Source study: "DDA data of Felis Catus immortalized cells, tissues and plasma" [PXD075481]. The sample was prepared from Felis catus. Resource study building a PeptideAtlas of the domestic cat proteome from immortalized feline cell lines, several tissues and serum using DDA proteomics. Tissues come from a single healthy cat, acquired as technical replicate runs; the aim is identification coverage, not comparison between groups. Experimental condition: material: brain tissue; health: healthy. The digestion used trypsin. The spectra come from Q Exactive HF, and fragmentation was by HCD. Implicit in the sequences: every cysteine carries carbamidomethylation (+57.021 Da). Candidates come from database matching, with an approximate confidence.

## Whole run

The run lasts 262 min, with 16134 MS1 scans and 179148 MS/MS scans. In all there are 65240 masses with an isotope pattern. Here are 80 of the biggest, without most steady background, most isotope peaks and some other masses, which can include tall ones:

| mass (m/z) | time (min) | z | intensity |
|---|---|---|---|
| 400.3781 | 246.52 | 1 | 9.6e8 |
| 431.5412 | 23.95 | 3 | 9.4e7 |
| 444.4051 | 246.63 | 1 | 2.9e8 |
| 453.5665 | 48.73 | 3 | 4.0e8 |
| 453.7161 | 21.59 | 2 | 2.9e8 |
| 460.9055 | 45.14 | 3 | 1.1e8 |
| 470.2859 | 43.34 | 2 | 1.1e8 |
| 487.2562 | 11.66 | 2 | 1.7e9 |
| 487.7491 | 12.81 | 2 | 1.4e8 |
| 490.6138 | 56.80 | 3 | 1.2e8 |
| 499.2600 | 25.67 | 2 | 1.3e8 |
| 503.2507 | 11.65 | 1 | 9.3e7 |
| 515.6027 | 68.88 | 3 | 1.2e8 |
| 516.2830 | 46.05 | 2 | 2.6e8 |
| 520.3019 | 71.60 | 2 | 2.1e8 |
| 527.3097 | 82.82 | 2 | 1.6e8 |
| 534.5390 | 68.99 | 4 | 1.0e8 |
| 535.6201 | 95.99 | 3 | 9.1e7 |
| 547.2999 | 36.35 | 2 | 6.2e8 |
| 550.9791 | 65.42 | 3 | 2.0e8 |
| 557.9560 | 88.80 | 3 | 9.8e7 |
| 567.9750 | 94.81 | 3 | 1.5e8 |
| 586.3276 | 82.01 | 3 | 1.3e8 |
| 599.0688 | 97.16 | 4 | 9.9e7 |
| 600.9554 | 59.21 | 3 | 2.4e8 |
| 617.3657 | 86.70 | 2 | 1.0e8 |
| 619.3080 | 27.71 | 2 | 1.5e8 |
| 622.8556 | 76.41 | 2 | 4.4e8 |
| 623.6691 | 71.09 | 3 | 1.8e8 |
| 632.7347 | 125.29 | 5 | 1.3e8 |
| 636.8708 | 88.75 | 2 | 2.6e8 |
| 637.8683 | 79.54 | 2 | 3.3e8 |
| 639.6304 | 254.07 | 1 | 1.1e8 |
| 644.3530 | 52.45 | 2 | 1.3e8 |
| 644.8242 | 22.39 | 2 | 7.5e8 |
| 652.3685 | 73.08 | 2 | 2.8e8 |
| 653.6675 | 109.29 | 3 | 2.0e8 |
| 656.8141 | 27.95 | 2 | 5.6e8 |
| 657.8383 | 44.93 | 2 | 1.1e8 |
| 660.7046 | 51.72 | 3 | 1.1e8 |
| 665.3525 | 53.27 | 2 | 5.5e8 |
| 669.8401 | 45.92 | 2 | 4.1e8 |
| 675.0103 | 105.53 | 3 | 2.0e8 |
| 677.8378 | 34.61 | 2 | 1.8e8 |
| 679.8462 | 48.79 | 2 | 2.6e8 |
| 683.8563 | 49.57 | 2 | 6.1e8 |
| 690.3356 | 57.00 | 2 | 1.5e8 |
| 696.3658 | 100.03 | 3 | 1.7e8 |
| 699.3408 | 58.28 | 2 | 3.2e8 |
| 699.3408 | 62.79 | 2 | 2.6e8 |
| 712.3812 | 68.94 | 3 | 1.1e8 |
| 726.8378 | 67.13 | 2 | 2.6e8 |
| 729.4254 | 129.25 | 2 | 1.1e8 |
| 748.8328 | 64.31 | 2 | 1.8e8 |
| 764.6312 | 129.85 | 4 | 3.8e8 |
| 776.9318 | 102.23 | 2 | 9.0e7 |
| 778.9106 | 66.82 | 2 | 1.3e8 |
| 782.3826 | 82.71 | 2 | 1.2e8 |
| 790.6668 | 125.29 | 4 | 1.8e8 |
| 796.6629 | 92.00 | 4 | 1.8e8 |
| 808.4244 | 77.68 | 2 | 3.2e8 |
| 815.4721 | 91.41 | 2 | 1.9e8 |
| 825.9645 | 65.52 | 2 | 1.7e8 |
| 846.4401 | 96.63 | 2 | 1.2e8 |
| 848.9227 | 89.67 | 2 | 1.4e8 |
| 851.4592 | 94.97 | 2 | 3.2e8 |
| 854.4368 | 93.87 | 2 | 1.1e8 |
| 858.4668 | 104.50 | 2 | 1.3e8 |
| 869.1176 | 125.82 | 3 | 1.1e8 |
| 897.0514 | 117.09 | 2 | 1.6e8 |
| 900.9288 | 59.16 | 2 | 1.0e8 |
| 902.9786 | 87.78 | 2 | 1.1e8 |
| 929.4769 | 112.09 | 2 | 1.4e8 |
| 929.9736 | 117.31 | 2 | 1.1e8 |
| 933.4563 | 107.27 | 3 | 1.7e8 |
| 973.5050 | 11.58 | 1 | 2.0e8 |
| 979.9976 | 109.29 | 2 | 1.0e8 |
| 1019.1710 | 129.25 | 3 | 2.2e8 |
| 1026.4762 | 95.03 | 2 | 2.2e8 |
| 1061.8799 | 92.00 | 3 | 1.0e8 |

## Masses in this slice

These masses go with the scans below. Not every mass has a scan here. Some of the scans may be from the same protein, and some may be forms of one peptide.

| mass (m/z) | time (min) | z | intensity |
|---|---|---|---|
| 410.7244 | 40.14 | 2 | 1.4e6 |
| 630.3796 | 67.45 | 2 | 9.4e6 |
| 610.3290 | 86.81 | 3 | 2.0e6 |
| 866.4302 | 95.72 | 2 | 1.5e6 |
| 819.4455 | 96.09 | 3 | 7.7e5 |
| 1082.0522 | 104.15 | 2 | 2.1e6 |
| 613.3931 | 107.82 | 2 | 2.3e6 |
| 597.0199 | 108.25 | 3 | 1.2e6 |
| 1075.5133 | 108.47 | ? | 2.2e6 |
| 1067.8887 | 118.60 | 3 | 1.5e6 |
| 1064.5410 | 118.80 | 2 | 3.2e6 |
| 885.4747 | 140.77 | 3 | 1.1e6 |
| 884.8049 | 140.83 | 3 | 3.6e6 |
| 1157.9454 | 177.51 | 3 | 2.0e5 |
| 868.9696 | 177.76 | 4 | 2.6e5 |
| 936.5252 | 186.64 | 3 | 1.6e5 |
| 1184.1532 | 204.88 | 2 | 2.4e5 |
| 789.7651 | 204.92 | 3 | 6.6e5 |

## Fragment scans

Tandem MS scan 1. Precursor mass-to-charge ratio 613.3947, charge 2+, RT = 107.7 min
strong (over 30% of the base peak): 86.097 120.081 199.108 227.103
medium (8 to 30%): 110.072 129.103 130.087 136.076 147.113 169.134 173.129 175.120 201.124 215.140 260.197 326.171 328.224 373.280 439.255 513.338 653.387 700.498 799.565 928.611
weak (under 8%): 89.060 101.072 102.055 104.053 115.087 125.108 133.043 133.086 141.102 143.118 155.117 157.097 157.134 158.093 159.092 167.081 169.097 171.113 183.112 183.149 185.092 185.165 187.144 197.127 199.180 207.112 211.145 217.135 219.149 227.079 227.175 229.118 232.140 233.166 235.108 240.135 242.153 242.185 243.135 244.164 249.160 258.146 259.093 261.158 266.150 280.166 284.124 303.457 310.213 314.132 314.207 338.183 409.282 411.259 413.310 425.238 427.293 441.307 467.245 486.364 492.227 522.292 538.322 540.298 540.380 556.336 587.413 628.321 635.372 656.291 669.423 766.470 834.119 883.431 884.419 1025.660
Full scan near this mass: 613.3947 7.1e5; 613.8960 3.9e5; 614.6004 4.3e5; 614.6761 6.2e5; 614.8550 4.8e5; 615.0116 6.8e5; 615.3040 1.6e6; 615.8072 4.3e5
Putative IDs:
1. LSPEVLTLLIK (99%)
Protein: Lon protease homolog, mitochondrial (LONP1, A0ABI7ZML1)
Annotated peaks:
- 86.097: immonium L/I
- 147.113: y1
- 799.565: y7
- 201.124: b2
- 173.129: a2
- 129.103: y1-H2O
- 513.338: y9++
- 326.171: internal PEV
- 928.611: y8
- 130.087: y1-NH3
- 700.498: y6
- 260.197: y2
- 328.224: internal LTL
- 439.255: internal PEVL
- 653.387: internal PEVLTL
- 373.280: y3
- 587.413: y5
- 441.307: internal LTLL
- 1025.660: y9
- 310.213: internal LTL-H2O
- 102.055: immonium E
- 486.364: y4
- 183.112: b2-H2O
- 314.207: internal VLT
- 242.185: y2-H2O
- 427.293: internal VLTL
- 280.166: b3-H2O

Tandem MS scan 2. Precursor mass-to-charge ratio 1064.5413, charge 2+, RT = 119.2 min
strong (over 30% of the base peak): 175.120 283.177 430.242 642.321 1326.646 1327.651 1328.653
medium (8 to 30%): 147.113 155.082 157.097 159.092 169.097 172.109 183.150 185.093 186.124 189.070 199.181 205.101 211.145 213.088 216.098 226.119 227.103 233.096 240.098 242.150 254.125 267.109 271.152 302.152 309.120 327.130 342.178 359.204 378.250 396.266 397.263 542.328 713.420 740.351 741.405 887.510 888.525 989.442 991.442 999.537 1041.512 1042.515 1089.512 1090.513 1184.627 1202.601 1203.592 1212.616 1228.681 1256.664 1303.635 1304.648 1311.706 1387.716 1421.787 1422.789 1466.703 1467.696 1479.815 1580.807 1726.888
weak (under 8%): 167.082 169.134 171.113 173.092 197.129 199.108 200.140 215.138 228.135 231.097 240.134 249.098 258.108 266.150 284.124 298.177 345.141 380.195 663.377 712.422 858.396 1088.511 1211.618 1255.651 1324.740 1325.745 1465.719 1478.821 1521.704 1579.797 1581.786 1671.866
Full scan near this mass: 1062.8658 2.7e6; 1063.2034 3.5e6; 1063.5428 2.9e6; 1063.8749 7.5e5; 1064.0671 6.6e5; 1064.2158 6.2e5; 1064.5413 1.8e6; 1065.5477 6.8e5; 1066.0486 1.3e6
Putative IDs:
1. EQSLPSVMGSIPEGVLEDIK (80%)
Protein: Actin related protein 10 (ACTR10, A0ABI7XXD6), if the peptide is right
Annotated peaks:
- 999.537: y9
- 327.130: b3-H2O
- 240.098: b2-H2O
- 147.113: y1
- 1256.664: y12
- 1387.716: y13
- 345.141: b3
- 258.108: b2

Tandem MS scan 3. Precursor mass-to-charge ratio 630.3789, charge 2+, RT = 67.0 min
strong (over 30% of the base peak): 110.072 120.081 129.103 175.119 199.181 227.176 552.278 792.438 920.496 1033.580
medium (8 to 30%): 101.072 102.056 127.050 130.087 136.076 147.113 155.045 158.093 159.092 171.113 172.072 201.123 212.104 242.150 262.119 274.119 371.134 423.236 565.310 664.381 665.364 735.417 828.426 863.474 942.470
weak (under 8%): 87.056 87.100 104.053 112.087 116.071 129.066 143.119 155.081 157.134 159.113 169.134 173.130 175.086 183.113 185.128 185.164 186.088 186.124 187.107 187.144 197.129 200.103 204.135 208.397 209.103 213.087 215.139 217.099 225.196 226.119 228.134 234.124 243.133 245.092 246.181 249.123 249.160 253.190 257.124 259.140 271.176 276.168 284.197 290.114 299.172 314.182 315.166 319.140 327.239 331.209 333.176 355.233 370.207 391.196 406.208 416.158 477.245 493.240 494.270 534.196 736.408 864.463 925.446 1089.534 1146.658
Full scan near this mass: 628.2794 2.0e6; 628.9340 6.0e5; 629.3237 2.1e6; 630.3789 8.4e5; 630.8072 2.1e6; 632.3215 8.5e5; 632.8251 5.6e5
Putative IDs:
1. LLLGAGAVAYGVR (99%)
Protein: Prohibitin (PHB2, A0ABI7YQ03)
Annotated peaks:
- 199.181: a2
- 920.496: y10
- 227.176: b2
- 175.119: y1
- 1033.580: y11
- 792.438: y8
- 565.310: y5
- 136.076: immonium Y
- 664.381: y6
- 242.150: internal LGA
- 863.474: y9
- 735.417: y7
- 158.093: y1-NH3
- 494.270: y4
- 257.124: internal GAGA
- 331.209: y3
- 299.172: internal LGAG
- 284.197: internal LLG
- 112.087: immonium R-NH3
- 314.182: y3-NH3
- 355.233: internal LLGA
- 477.245: y4-NH3
- 228.134: internal GAV
- 186.088: internal GAG
- 200.103: internal AGA
- 391.196: internal VAYG
- 1146.658: y12
Probable second peptide in the scan: GNFNYIEFTR/2 at m/z 630.80, with b2 172.072, y2 276.168, b3 319.140, y3 423.236, y4 552.278, y5 665.364, y6 828.426, y7 942.470, y8 1089.534

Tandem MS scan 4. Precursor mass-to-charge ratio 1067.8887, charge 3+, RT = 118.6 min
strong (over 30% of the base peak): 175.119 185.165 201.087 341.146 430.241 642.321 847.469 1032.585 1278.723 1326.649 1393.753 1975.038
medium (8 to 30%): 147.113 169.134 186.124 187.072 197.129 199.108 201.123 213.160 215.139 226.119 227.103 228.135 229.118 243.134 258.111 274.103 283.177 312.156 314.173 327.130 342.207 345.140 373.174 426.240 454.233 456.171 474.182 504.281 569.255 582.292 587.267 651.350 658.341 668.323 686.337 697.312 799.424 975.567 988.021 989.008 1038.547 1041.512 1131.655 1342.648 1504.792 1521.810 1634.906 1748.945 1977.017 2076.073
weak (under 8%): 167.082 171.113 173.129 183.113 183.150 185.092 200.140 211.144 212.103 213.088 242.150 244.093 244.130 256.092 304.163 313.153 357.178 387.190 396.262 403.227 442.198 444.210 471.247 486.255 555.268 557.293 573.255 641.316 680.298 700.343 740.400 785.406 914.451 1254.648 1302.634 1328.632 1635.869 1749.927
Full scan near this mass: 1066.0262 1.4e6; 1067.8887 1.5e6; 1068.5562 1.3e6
Putative IDs:
1. IVSGEAELVEVTPENLQDFVGKPVFTVER (99%)
Protein: Lon protease homolog, mitochondrial (LONP1, A0ABI7ZML1)
Annotated peaks:
- 847.469: y7
- 1032.585: y9
- 185.165: a2
- 341.146: internal PEN
- 1278.723: y11
- 1975.038: y17
- 175.119: y1
- 1393.753: y12
- 201.087: internal EA
- 988.021: y17++
- 274.103: internal SGE
- 686.337: b7
- 213.160: b2
- 1521.810: y13
- 229.118: internal VE
- 345.140: internal SGEA
- 1131.655: y10
- 314.173: internal AEL
- 201.123: internal VT
- 283.177: internal GKP
- 454.233: internal PENL
- 227.103: internal PE
- 697.312: internal PENLQD
- 651.350: y5
- 1038.547: y18++
- 258.111: internal GEA
- 243.134: internal EL
- 187.072: internal GE
- 169.134: internal PV-CO
- 668.323: b7-H2O
- 215.139: internal EL-CO
- 186.124: internal GK
- 582.292: internal PENLQ
- 975.567: y8
- 199.108: internal TP
- 1634.906: y14
- 197.129: internal PV
- 1504.792: y13-NH3
- 504.281: y4
- 799.424: b8
- 373.174: internal VSGE
- 228.135: internal NL
- 1748.945: y15
- 658.341: a7
- 2076.073: y18
- 244.093: internal EN
- 403.227: y3
- 471.247: internal ELVE
- 486.255: b5
- 557.293: b6
- 200.140: internal NL-CO
- 304.163: y2
- 171.113: internal TP-CO
- 442.198: internal TPEN
- 183.113: internal VT-H2O
- 244.130: y4-NH3++
- 256.092: internal SGE-H2O
- 242.150: internal LQ
- 357.178: internal ENL
- 173.129: internal VT-CO

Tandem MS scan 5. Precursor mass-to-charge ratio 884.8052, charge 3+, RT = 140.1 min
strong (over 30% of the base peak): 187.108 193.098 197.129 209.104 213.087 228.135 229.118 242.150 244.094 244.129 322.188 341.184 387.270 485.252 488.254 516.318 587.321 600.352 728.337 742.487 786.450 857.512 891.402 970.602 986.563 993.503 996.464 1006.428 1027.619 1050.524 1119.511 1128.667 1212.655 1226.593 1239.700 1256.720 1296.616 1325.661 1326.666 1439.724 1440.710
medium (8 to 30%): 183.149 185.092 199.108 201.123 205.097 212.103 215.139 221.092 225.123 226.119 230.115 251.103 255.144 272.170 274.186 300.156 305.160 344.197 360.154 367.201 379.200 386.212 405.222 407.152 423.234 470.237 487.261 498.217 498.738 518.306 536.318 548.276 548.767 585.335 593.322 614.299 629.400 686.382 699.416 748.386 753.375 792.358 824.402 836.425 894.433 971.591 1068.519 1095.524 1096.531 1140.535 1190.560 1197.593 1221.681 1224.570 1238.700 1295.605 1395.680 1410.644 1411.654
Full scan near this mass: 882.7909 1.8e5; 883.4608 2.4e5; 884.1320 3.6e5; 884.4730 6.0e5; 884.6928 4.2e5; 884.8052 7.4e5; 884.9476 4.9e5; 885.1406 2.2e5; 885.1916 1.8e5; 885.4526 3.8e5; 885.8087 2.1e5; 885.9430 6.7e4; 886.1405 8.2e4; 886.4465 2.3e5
Putative IDs:
1. LQLPVFLQQMQNPESLSVLTNPR (90%)
Protein: Ubiquilin 4 (UBQLN4, A0ABI7WPW9)
Annotated peaks:
- 242.150: b2
- 1212.655: y11
- 786.450: y7
- 600.352: y5
- 986.563: y9
- 470.237: y4-NH3
- 487.261: y4
- 272.170: y2
- 255.144: y2-NH3
- 699.416: y6
- 225.123: b2-NH3
- 386.212: y3

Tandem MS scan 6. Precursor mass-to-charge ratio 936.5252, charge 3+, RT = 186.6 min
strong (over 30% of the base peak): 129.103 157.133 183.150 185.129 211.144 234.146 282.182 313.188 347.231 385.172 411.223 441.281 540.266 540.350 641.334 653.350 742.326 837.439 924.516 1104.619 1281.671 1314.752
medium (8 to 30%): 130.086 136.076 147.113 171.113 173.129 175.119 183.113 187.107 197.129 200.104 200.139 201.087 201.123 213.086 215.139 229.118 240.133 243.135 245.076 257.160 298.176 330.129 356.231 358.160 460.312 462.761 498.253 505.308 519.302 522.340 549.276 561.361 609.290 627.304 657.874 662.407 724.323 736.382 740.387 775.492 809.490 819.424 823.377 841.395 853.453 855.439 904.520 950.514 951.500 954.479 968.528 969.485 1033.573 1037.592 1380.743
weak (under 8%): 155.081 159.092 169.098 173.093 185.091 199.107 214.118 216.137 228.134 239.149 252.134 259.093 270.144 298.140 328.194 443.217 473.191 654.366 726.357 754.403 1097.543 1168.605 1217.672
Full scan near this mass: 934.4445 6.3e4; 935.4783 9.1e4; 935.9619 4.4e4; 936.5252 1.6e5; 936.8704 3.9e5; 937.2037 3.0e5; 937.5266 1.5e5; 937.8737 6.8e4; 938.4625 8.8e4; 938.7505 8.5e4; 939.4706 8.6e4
Putative IDs:
1. LAQKVPTADLEDVLPLAEEITTILSK (99%)
Protein: Vitamin D-binding protein (GC, A0ABI7XRM3)
Annotated peaks:
- 540.350: b5
- 1314.752: y12
- 129.103: y1-H2O
- 540.266: internal PLAEE
- 185.129: b2
- 924.516: b9
- 234.146: y2
- 282.182: internal PLA
- 347.231: y3
- 1104.619: y10
- 385.172: internal PTAD
- 1281.671: b12
- 653.350: internal PLAEEI
- 313.188: b3
- 641.334: b12++
- 157.133: a2
- 441.281: b4
- 411.223: internal PLAE
- 358.160: internal DLE
- 662.407: y6
- 147.113: y1
- 462.761: b9++
- 519.302: b10++
- 298.176: internal VPT
- 561.361: y5
- 1033.573: y9
- 330.129: internal AEE
- 904.520: y8
- 522.340: b5-H2O
- 775.492: y7
- 130.086: y1-NH3
- 460.312: y4
- 1037.592: b10
- 498.253: internal PTADL
- 809.490: b8
- 1380.743: b13
- 657.874: y12++
- 356.231: internal QKV
- 443.217: internal LAEE
- 216.137: y2-H2O
- 473.191: internal DLED
- 270.144: internal PTA
- 252.134: internal PTA-H2O

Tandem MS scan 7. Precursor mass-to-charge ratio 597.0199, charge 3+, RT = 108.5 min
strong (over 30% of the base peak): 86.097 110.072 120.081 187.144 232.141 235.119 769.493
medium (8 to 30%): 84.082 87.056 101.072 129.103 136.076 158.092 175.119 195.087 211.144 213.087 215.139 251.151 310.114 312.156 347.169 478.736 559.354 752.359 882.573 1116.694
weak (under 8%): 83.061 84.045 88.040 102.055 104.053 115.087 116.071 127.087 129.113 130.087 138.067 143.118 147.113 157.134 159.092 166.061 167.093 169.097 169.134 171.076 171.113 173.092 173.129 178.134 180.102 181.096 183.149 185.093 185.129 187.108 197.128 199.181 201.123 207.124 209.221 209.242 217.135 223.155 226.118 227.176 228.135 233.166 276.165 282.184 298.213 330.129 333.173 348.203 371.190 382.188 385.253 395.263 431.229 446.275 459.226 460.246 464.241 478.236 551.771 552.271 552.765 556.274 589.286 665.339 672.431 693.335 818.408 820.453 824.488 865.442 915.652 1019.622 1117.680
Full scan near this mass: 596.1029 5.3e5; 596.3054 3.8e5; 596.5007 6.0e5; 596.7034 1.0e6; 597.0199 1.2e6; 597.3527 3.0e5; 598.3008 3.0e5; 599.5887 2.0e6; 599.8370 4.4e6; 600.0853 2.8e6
Putative IDs:
1. TIPDVFPHLPLIAVTR (99%)
Protein: Lon protease homolog, mitochondrial (LONP1, A0ABI7ZML1)
Annotated peaks:
- 110.072: immonium H
- 86.097: immonium L/I
- 120.081: immonium F
- 187.144: a2
- 769.493: y7
- 235.119: internal PH
- 213.087: internal PD
- 175.119: y1
- 1116.694: y10
- 312.156: internal PDV
- 158.092: y1-NH3
- 251.151: internal HL
- 559.354: y5
- 882.573: y8
- 215.139: b2
- 211.144: internal IP
- 183.149: internal IP-CO
- 556.274: internal PDVFP
- 223.155: internal HL-CO
- 207.124: internal PH-CO
- 446.275: y4
- 459.226: internal PDVF
- 348.203: internal PHL
- 199.181: internal LI-CO
- 88.040: immonium D
- 143.118: internal AV-CO
- 185.093: internal PD-CO
- 693.335: internal PDVFPH
- 395.263: internal PLIA
- 185.129: internal IA
- 197.128: b2-H2O
- 157.134: internal IA-CO
- 672.431: y6
- 385.253: y7++
- 298.213: internal LIA
- 201.123: internal VT
- 129.113: immonium R
- 173.129: internal VT-CO
- 171.113: internal AV
- 227.176: internal LI
- 382.188: internal FPH
- 276.165: y2
- 1019.622: y9

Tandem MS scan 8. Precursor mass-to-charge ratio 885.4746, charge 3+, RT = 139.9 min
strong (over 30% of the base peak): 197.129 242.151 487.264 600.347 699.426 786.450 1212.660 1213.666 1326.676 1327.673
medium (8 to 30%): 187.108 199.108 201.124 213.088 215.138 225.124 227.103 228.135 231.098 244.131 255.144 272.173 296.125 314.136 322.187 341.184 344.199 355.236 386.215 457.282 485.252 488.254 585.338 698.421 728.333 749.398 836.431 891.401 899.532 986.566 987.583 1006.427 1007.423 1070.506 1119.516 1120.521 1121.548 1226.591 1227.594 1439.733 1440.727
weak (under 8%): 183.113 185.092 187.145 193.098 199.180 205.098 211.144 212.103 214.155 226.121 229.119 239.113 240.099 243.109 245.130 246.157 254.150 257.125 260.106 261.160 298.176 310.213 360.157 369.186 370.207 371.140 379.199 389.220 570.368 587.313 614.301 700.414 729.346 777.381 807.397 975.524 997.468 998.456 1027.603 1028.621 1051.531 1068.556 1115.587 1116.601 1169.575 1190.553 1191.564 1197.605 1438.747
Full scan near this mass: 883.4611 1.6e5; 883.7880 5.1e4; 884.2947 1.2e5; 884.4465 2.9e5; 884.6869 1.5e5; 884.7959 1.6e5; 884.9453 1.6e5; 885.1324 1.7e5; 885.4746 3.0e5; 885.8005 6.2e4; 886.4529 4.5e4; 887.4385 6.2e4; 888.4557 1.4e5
Putative IDs:
1. LQLPVFLQQMQN(+0.98)PESLSVLTNPR selected as M+1 (65%)
2. LQLPVFLQQMQNPESLSVLTNPR selected as M+2 (10%)
The 1 Da shift has two readings: isotope or deamidation.
Protein: Ubiquilin 4 (UBQLN4, A0ABI7WPW9), if the peptide is right
Annotated peaks for the first candidate:
- 242.151: b2
- 786.450: y7
- 1213.666: y11 isotope
- 1212.660: y11
- 600.347: y5
- 1327.673: y12
- 487.264: y4
- 699.426: b6 isotope
- 272.173: y2
- 986.566: y9
- 344.199: internal PVF
- 255.144: y2-NH3
- 585.338: internal PVFLQ
- 225.124: b2-NH3
- 457.282: internal LPVF
- 314.136: internal PES
- 296.125: internal PES-H2O
- 698.421: b6
- 386.215: y3
- 899.532: y8
- 355.236: b3
- 369.186: y3-NH3
- 214.155: a2
- 310.213: internal LPV
- 370.207: internal LQQ
- 389.220: internal FLQ

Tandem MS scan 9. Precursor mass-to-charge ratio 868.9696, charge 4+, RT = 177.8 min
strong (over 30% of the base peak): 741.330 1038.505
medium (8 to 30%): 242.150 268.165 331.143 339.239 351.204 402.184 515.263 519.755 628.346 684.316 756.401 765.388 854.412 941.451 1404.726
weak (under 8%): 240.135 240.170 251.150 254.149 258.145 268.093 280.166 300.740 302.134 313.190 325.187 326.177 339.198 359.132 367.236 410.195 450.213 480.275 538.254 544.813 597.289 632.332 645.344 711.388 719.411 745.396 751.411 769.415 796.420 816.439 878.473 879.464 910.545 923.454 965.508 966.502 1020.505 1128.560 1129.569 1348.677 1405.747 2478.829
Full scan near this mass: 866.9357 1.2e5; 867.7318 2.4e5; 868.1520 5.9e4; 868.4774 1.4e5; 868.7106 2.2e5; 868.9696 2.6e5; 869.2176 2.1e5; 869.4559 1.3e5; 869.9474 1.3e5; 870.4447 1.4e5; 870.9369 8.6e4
Putative IDs:
1. AMQALLQIQQGLQTLQTEAPGLVPSLGSFGMSR selected as M+2 (80%)
Protein: Ubiquilin 4 (UBQLN4, A0ABI7WPW9), if the peptide is right
Annotated peaks:
- 1038.505: y10
- 741.330: y7
- 268.165: internal PGL
- 941.451: y9
- 519.755: y10++
- 402.184: b4
- 515.263: b5
- 628.346: b6
- 854.412: y8
- 331.143: b3
- 242.150: internal LQ
- 1404.726: y14
- 756.401: b7
- 684.316: y6
- 450.213: y4
- 1405.747: b13-H2O
- 645.344: y13-H2O++
- 597.289: y5
- 367.236: internal PGLV
- 258.145: internal SLG
- 965.508: y19-NH3++
- 302.134: internal TEA
- 1020.505: y10-H2O
- 923.454: y9-H2O
- 240.135: internal SLG-H2O

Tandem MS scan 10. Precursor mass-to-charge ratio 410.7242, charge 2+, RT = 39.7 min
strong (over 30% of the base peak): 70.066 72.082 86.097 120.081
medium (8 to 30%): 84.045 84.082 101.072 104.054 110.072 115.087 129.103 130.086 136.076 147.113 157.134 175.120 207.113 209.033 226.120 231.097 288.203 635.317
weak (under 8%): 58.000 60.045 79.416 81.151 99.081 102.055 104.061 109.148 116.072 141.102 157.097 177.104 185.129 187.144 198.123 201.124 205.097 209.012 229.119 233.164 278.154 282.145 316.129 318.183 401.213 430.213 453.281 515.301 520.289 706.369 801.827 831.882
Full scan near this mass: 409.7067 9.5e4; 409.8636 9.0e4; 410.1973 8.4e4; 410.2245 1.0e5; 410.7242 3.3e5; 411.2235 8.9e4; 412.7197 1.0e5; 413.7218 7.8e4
Putative IDs: no confident match

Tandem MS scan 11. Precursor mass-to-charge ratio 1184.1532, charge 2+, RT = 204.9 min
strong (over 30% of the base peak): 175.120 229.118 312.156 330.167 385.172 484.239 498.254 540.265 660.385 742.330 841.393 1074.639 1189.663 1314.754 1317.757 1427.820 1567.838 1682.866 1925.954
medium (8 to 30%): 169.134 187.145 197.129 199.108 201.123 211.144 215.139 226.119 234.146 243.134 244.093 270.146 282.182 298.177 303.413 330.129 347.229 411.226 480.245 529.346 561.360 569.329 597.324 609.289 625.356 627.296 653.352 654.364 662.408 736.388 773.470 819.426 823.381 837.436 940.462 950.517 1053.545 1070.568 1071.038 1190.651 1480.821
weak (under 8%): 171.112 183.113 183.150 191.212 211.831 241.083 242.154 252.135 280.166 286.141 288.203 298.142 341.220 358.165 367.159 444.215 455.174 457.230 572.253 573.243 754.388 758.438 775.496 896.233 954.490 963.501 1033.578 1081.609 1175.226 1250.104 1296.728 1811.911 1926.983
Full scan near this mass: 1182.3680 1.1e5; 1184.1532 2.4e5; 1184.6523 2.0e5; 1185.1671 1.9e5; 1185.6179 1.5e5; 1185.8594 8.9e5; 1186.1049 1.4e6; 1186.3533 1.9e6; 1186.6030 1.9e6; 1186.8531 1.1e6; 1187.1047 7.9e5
Against scan 6, the neutral mass is about 440.26 Da lighter. The peaks in common include that scan's y2, y3, y5, y6, y7, y9 and y12. Shifted by that mass: scan 6's b10 to 597.324 (b6 here), b12 to 841.393 (b8 here), b13 to 940.462 (b9 here).
Putative IDs:
1. VPTADLEDVLPLAEEITTILSK (99%)
Protein: Vitamin D-binding protein (GC, A0ABI7XRM3)
Annotated peaks:
- 385.172: internal PTAD
- 1314.754: y12
- 841.393: b8
- 540.265: internal PLAEE
- 498.254: internal PTADL
- 484.239: b5
- 411.226: internal PLAE
- 627.296: internal PTADLE
- 1053.545: b10
- 234.146: y2
- 653.352: internal PLAEEI
- 169.134: a2
- 298.177: b3
- 347.229: y3
- 662.408: y6
- 940.462: b9
- 569.329: a6
- 197.129: b2
- 270.146: internal PTA
- 282.182: internal PLA
- 823.381: b8-H2O
- 597.324: b6
- 561.360: y5
- 330.129: internal AEE
- 252.135: internal PTA-H2O
- 280.166: b3-H2O
- 1033.578: y9
- 457.230: internal LEDV
- 775.496: y7
- 1296.728: y12-H2O

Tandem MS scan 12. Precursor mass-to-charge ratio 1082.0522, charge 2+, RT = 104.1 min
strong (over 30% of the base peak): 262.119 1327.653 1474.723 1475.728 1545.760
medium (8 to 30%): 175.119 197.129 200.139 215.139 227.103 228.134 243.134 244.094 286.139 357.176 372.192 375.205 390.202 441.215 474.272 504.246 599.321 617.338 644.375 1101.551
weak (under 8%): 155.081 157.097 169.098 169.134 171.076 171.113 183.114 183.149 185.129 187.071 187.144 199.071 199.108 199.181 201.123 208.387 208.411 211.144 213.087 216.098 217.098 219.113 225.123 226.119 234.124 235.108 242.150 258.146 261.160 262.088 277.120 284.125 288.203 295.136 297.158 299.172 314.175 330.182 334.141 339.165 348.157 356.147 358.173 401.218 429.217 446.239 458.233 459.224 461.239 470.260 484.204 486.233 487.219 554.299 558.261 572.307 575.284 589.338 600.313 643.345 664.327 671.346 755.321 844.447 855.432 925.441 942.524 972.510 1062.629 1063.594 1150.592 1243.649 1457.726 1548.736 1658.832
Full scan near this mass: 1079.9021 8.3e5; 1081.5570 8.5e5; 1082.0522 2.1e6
Putative IDs:
1. EIFNIAFPEEQAEAVAVER selected as M+1 (95%)
Protein: Lon protease homolog, mitochondrial (LONP1, A0ABI7ZML1)
Annotated peaks:
- 1327.653: y12
- 262.119: internal FN
- 1545.760: y14
- 1475.728: y13 isotope
- 1474.723: y13
- 215.139: a2
- 175.119: y1
- 243.134: b2
- 375.205: internal IFN
- 504.246: b4
- 228.134: internal NI
- 644.375: y6
- 1101.551: y10
- 474.272: y4
- 390.202: b3
- 617.338: b5
- 599.321: b5-H2O
- 227.103: internal PE
- 200.139: internal NI-CO
- 372.192: b3-H2O
- 487.219: b4-NH3
- 972.510: y9
- 299.172: internal NIA
- 486.233: b4-H2O
- 844.447: y8
- 600.313: b5-NH3
- 356.147: internal PEE
- 261.160: internal IF
- 446.239: internal FNIA
- 219.113: internal AF
- 1658.832: y15
- 234.124: internal FN-CO
- 484.204: internal PEEQ
- 589.338: a5
- 199.108: internal PE-CO
- 225.123: b2-H2O
- 185.129: internal IA
- 671.346: b6-NH3
- 171.113: internal AV
- 664.327: y12++
- 242.150: internal AVA

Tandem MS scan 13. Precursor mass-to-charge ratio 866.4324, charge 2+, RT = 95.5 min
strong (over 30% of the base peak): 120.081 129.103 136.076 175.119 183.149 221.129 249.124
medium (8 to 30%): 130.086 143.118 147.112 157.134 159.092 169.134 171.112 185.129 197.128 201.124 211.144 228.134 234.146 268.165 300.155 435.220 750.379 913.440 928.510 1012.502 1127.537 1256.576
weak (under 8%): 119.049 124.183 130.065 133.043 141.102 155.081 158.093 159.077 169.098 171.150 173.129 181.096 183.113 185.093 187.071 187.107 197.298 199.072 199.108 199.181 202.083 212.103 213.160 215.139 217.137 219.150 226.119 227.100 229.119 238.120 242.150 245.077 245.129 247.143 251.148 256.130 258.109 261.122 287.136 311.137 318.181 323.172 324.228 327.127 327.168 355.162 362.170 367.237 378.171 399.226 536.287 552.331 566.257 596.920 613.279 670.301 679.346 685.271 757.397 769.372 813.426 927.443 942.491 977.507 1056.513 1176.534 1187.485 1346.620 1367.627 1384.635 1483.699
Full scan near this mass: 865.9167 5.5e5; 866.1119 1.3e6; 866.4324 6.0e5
Putative IDs:
1. TFVQEDVYAEFVER (99%)
Protein: Aldehyde dehydrogenase domain-containing protein (ALDH2, A0ABI8ADG5)
Annotated peaks:
- 120.081: immonium F
- 136.076: immonium Y
- 221.129: a2
- 175.119: y1
- 249.124: b2
- 913.440: y7
- 1256.576: y10
- 1127.537: y9
- 1012.502: y8
- 750.379: y6
- 1384.635: y11
- 1483.699: y12
- 1367.627: y11-NH3
- 158.093: y1-NH3
- 679.346: y5
- 287.136: y2-NH3

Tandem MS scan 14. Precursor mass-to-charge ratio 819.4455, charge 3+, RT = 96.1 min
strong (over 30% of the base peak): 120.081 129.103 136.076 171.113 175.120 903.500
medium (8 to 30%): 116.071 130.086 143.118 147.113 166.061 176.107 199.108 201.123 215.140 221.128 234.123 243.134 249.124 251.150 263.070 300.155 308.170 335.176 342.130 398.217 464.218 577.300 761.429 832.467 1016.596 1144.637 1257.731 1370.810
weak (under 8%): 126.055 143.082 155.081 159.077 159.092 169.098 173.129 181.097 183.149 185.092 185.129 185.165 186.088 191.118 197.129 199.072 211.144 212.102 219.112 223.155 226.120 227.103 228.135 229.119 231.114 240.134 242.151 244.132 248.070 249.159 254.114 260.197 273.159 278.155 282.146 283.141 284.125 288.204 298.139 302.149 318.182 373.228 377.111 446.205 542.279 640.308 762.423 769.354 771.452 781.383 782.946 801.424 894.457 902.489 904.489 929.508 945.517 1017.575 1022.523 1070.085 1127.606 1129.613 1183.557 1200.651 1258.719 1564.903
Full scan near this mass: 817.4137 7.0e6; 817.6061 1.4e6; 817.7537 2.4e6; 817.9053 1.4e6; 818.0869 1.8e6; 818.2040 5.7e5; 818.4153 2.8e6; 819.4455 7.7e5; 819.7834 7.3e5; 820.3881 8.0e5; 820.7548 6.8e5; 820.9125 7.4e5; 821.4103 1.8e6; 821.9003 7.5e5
Putative IDs:
1. VAFTGSTEVGHLIQIAAGSSNLKR (90%)
Protein: Aldehyde dehydrogenase domain-containing protein (ALDH2, A0ABI8ADG5)
Annotated peaks:
- 120.081: immonium F
- 171.113: b2
- 175.120: y1
- 903.500: y9
- 832.467: y8
- 143.118: a2
- 1144.637: y11
- 1257.731: y12
- 1016.596: y10
- 761.429: y7
- 1370.810: y13
- 308.170: internal GHL
- 1564.903: y15
- 318.182: b3
- 1070.085: y21++
- 782.946: y15++

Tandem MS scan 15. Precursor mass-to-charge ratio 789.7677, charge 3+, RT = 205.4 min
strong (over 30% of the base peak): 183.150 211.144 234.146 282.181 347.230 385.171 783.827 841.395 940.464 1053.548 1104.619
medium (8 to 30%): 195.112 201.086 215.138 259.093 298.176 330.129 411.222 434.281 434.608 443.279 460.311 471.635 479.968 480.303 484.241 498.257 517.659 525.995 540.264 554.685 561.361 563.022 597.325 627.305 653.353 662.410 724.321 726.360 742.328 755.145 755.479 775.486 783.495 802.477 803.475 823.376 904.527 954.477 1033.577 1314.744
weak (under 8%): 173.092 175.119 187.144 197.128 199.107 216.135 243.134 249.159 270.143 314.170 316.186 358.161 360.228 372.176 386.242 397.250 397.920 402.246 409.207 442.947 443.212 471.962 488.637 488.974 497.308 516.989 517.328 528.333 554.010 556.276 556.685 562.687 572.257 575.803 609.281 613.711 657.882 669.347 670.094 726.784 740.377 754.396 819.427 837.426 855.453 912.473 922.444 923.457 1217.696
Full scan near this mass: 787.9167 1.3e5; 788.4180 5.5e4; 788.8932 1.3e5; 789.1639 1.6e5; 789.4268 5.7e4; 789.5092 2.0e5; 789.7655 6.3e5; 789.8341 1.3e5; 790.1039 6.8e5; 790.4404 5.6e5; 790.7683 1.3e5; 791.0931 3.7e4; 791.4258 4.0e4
The same neutral mass as scan 11, at another charge. The peaks in common include that scan's b10, y2, y3, y5, y6, y7, y9 and y12.
Putative IDs:
1. VPTADLEDVLPLAEEITTILSK (99%)
Protein: Vitamin D-binding protein (GC, A0ABI7XRM3)
Annotated peaks:
- 841.395: b8
- 940.464: b9
- 347.230: y3
- 282.181: internal PLA
- 234.146: y2
- 1053.548: b10
- 1104.619: y10
- 385.171: internal PTAD
- 662.410: y6
- 411.222: internal PLAE
- 540.264: internal PLAEE
- 298.176: b3
- 1033.577: y9
- 823.376: b8-H2O
- 775.486: y7
- 561.361: y5
- 1314.744: y12
- 498.257: internal PTADL
- 443.279: y4-NH3
- 904.527: y8
- 330.129: internal AEE
- 460.311: y4
- 597.325: b6
- 726.360: b7
- 653.353: internal PLAEEI
- 484.241: b5
- 316.186: internal ITT
- 912.473: a9
- 197.128: b2
- 657.882: y12++
- 216.135: y2-H2O
- 443.212: internal LAEE
- 1217.696: y11
- 372.176: internal EEI
- 270.143: internal PTA
- 314.170: internal LAE
- 922.444: b9-H2O
- 358.161: internal DLE

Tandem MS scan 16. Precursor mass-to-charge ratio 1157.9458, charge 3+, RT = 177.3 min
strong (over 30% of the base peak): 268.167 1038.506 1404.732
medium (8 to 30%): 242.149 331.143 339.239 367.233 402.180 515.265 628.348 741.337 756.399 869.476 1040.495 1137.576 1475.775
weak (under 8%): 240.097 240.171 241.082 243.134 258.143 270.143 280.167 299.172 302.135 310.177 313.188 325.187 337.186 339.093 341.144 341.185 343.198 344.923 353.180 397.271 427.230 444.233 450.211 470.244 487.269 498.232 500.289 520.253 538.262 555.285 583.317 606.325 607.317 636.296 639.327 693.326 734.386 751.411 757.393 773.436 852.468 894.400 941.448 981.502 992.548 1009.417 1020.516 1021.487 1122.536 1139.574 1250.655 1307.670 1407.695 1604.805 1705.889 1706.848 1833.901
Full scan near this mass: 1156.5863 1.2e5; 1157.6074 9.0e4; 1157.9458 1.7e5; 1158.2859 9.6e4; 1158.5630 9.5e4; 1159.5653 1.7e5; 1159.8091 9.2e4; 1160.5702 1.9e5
Putative IDs:
1. AMQALLQIQQGLQTLQTEAPGLVPSLGSFGMSR selected as M+1 (70%)
2. AMQALLQIQ(+0.98)QGLQTLQTEAPGLVPSLGSFGMSR (15%)
3. AMQALLQIQQGLQ(+0.98)TLQTEAPGLVPSLGSFGMSR (5%)
4. AMQALLQIQQ(+0.98)GLQTLQTEAPGLVPSLGSFGMSR (5%)
The 1 Da shift has two readings: isotope or deamidation.
Protein: Ubiquilin 4 (UBQLN4, A0ABI7WPW9)
Annotated peaks for the first candidate:
- 1038.506: y10
- 1404.732: y14
- 268.167: internal PGL
- 515.265: b5
- 1137.576: y11
- 402.180: b4
- 1475.775: y15
- 331.143: b3
- 242.149: internal LQ
- 628.348: b6
- 756.399: b7
- 869.476: b8
- 367.233: internal PGLV
- 741.337: y7
- 1705.889: y17
- 1307.670: y13
- 313.188: internal QAL
- 941.448: y9
- 1021.487: y10-NH3
- 487.269: a5
- 1604.805: y16
- 1250.655: y12
- 1833.901: y18
- 427.230: internal IQQG
- 325.187: internal LQT-H2O
- 299.172: internal QGL
- 450.211: y4
- 302.135: internal TEA
- 498.232: b5-NH3
- 852.468: b8-NH3
- 258.143: internal SLG
- 343.198: internal LQT

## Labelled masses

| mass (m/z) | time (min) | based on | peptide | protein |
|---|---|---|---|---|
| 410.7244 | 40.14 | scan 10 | no label | - |
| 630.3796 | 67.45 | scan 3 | LLLGAGAVAYGVR | PHB2 |
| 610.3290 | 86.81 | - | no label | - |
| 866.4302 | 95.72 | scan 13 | TFVQEDVYAEFVER | ALDH2 |
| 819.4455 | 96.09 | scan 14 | VAFTGSTEVGHLIQIAAGSSNLKR | ALDH2 |
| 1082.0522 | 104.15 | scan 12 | EIFNIAFPEEQAEAVAVER selected as M+1 | LONP1 |
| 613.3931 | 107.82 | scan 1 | LSPEVLTLLIK | LONP1 |
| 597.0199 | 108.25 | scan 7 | TIPDVFPHLPLIAVTR | LONP1 |
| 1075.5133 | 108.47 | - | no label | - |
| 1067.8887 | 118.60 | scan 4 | IVSGEAELVEVTPENLQDFVGKPVFTVER | LONP1 |
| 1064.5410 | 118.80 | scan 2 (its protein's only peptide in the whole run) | EQSLPSVMGSIPEGVLEDIK (uncertain) | ACTR10, if the peptide is right (rests on one peptide) |
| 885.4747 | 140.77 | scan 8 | LQLPVFLQQMQN(+0.98)PESLSVLTNPR selected as M+1 (uncertain) | UBQLN4, if the peptide is right |
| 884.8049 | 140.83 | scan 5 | LQLPVFLQQMQNPESLSVLTNPR | UBQLN4 |
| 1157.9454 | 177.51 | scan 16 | AMQALLQIQQGLQTLQTEAPGLVPSLGSFGMSR selected as M+1 (uncertain) | UBQLN4 |
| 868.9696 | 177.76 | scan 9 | AMQALLQIQQGLQTLQTEAPGLVPSLGSFGMSR selected as M+2 (uncertain) | UBQLN4, if the peptide is right |
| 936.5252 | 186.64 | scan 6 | LAQKVPTADLEDVLPLAEEITTILSK | Vitamin D-binding protein (A0ABI7XRM3) |
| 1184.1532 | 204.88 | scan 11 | VPTADLEDVLPLAEEITTILSK | Vitamin D-binding protein (A0ABI7XRM3) |
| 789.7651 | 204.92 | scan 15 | VPTADLEDVLPLAEEITTILSK | Vitamin D-binding protein (A0ABI7XRM3) |

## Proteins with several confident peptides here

- Scans 1, 4, 7 and 12: 4 peptides of Lon protease homolog, mitochondrial (LONP1, A0ABI7ZML1). These scans cover residues 117-132, 692-702, 728-756 and 942-960 of its 960 residues.
- Scans 5 and 16: 2 peptides of Ubiquilin 4 (UBQLN4, A0ABI7WPW9). These scans cover residues 442-497 of its 602 residues. Scans 8 and 9 may belong here too.
- Scans 6, 11 and 15: 2 peptides of Vitamin D-binding protein (GC, A0ABI7XRM3). These scans cover residues 239-264 of its 474 residues.
- Scans 13 and 14: 2 peptides of Aldehyde dehydrogenase domain-containing protein (ALDH2, A0ABI8ADG5). These scans cover residues 258-281 and 325-338 of its 596 residues.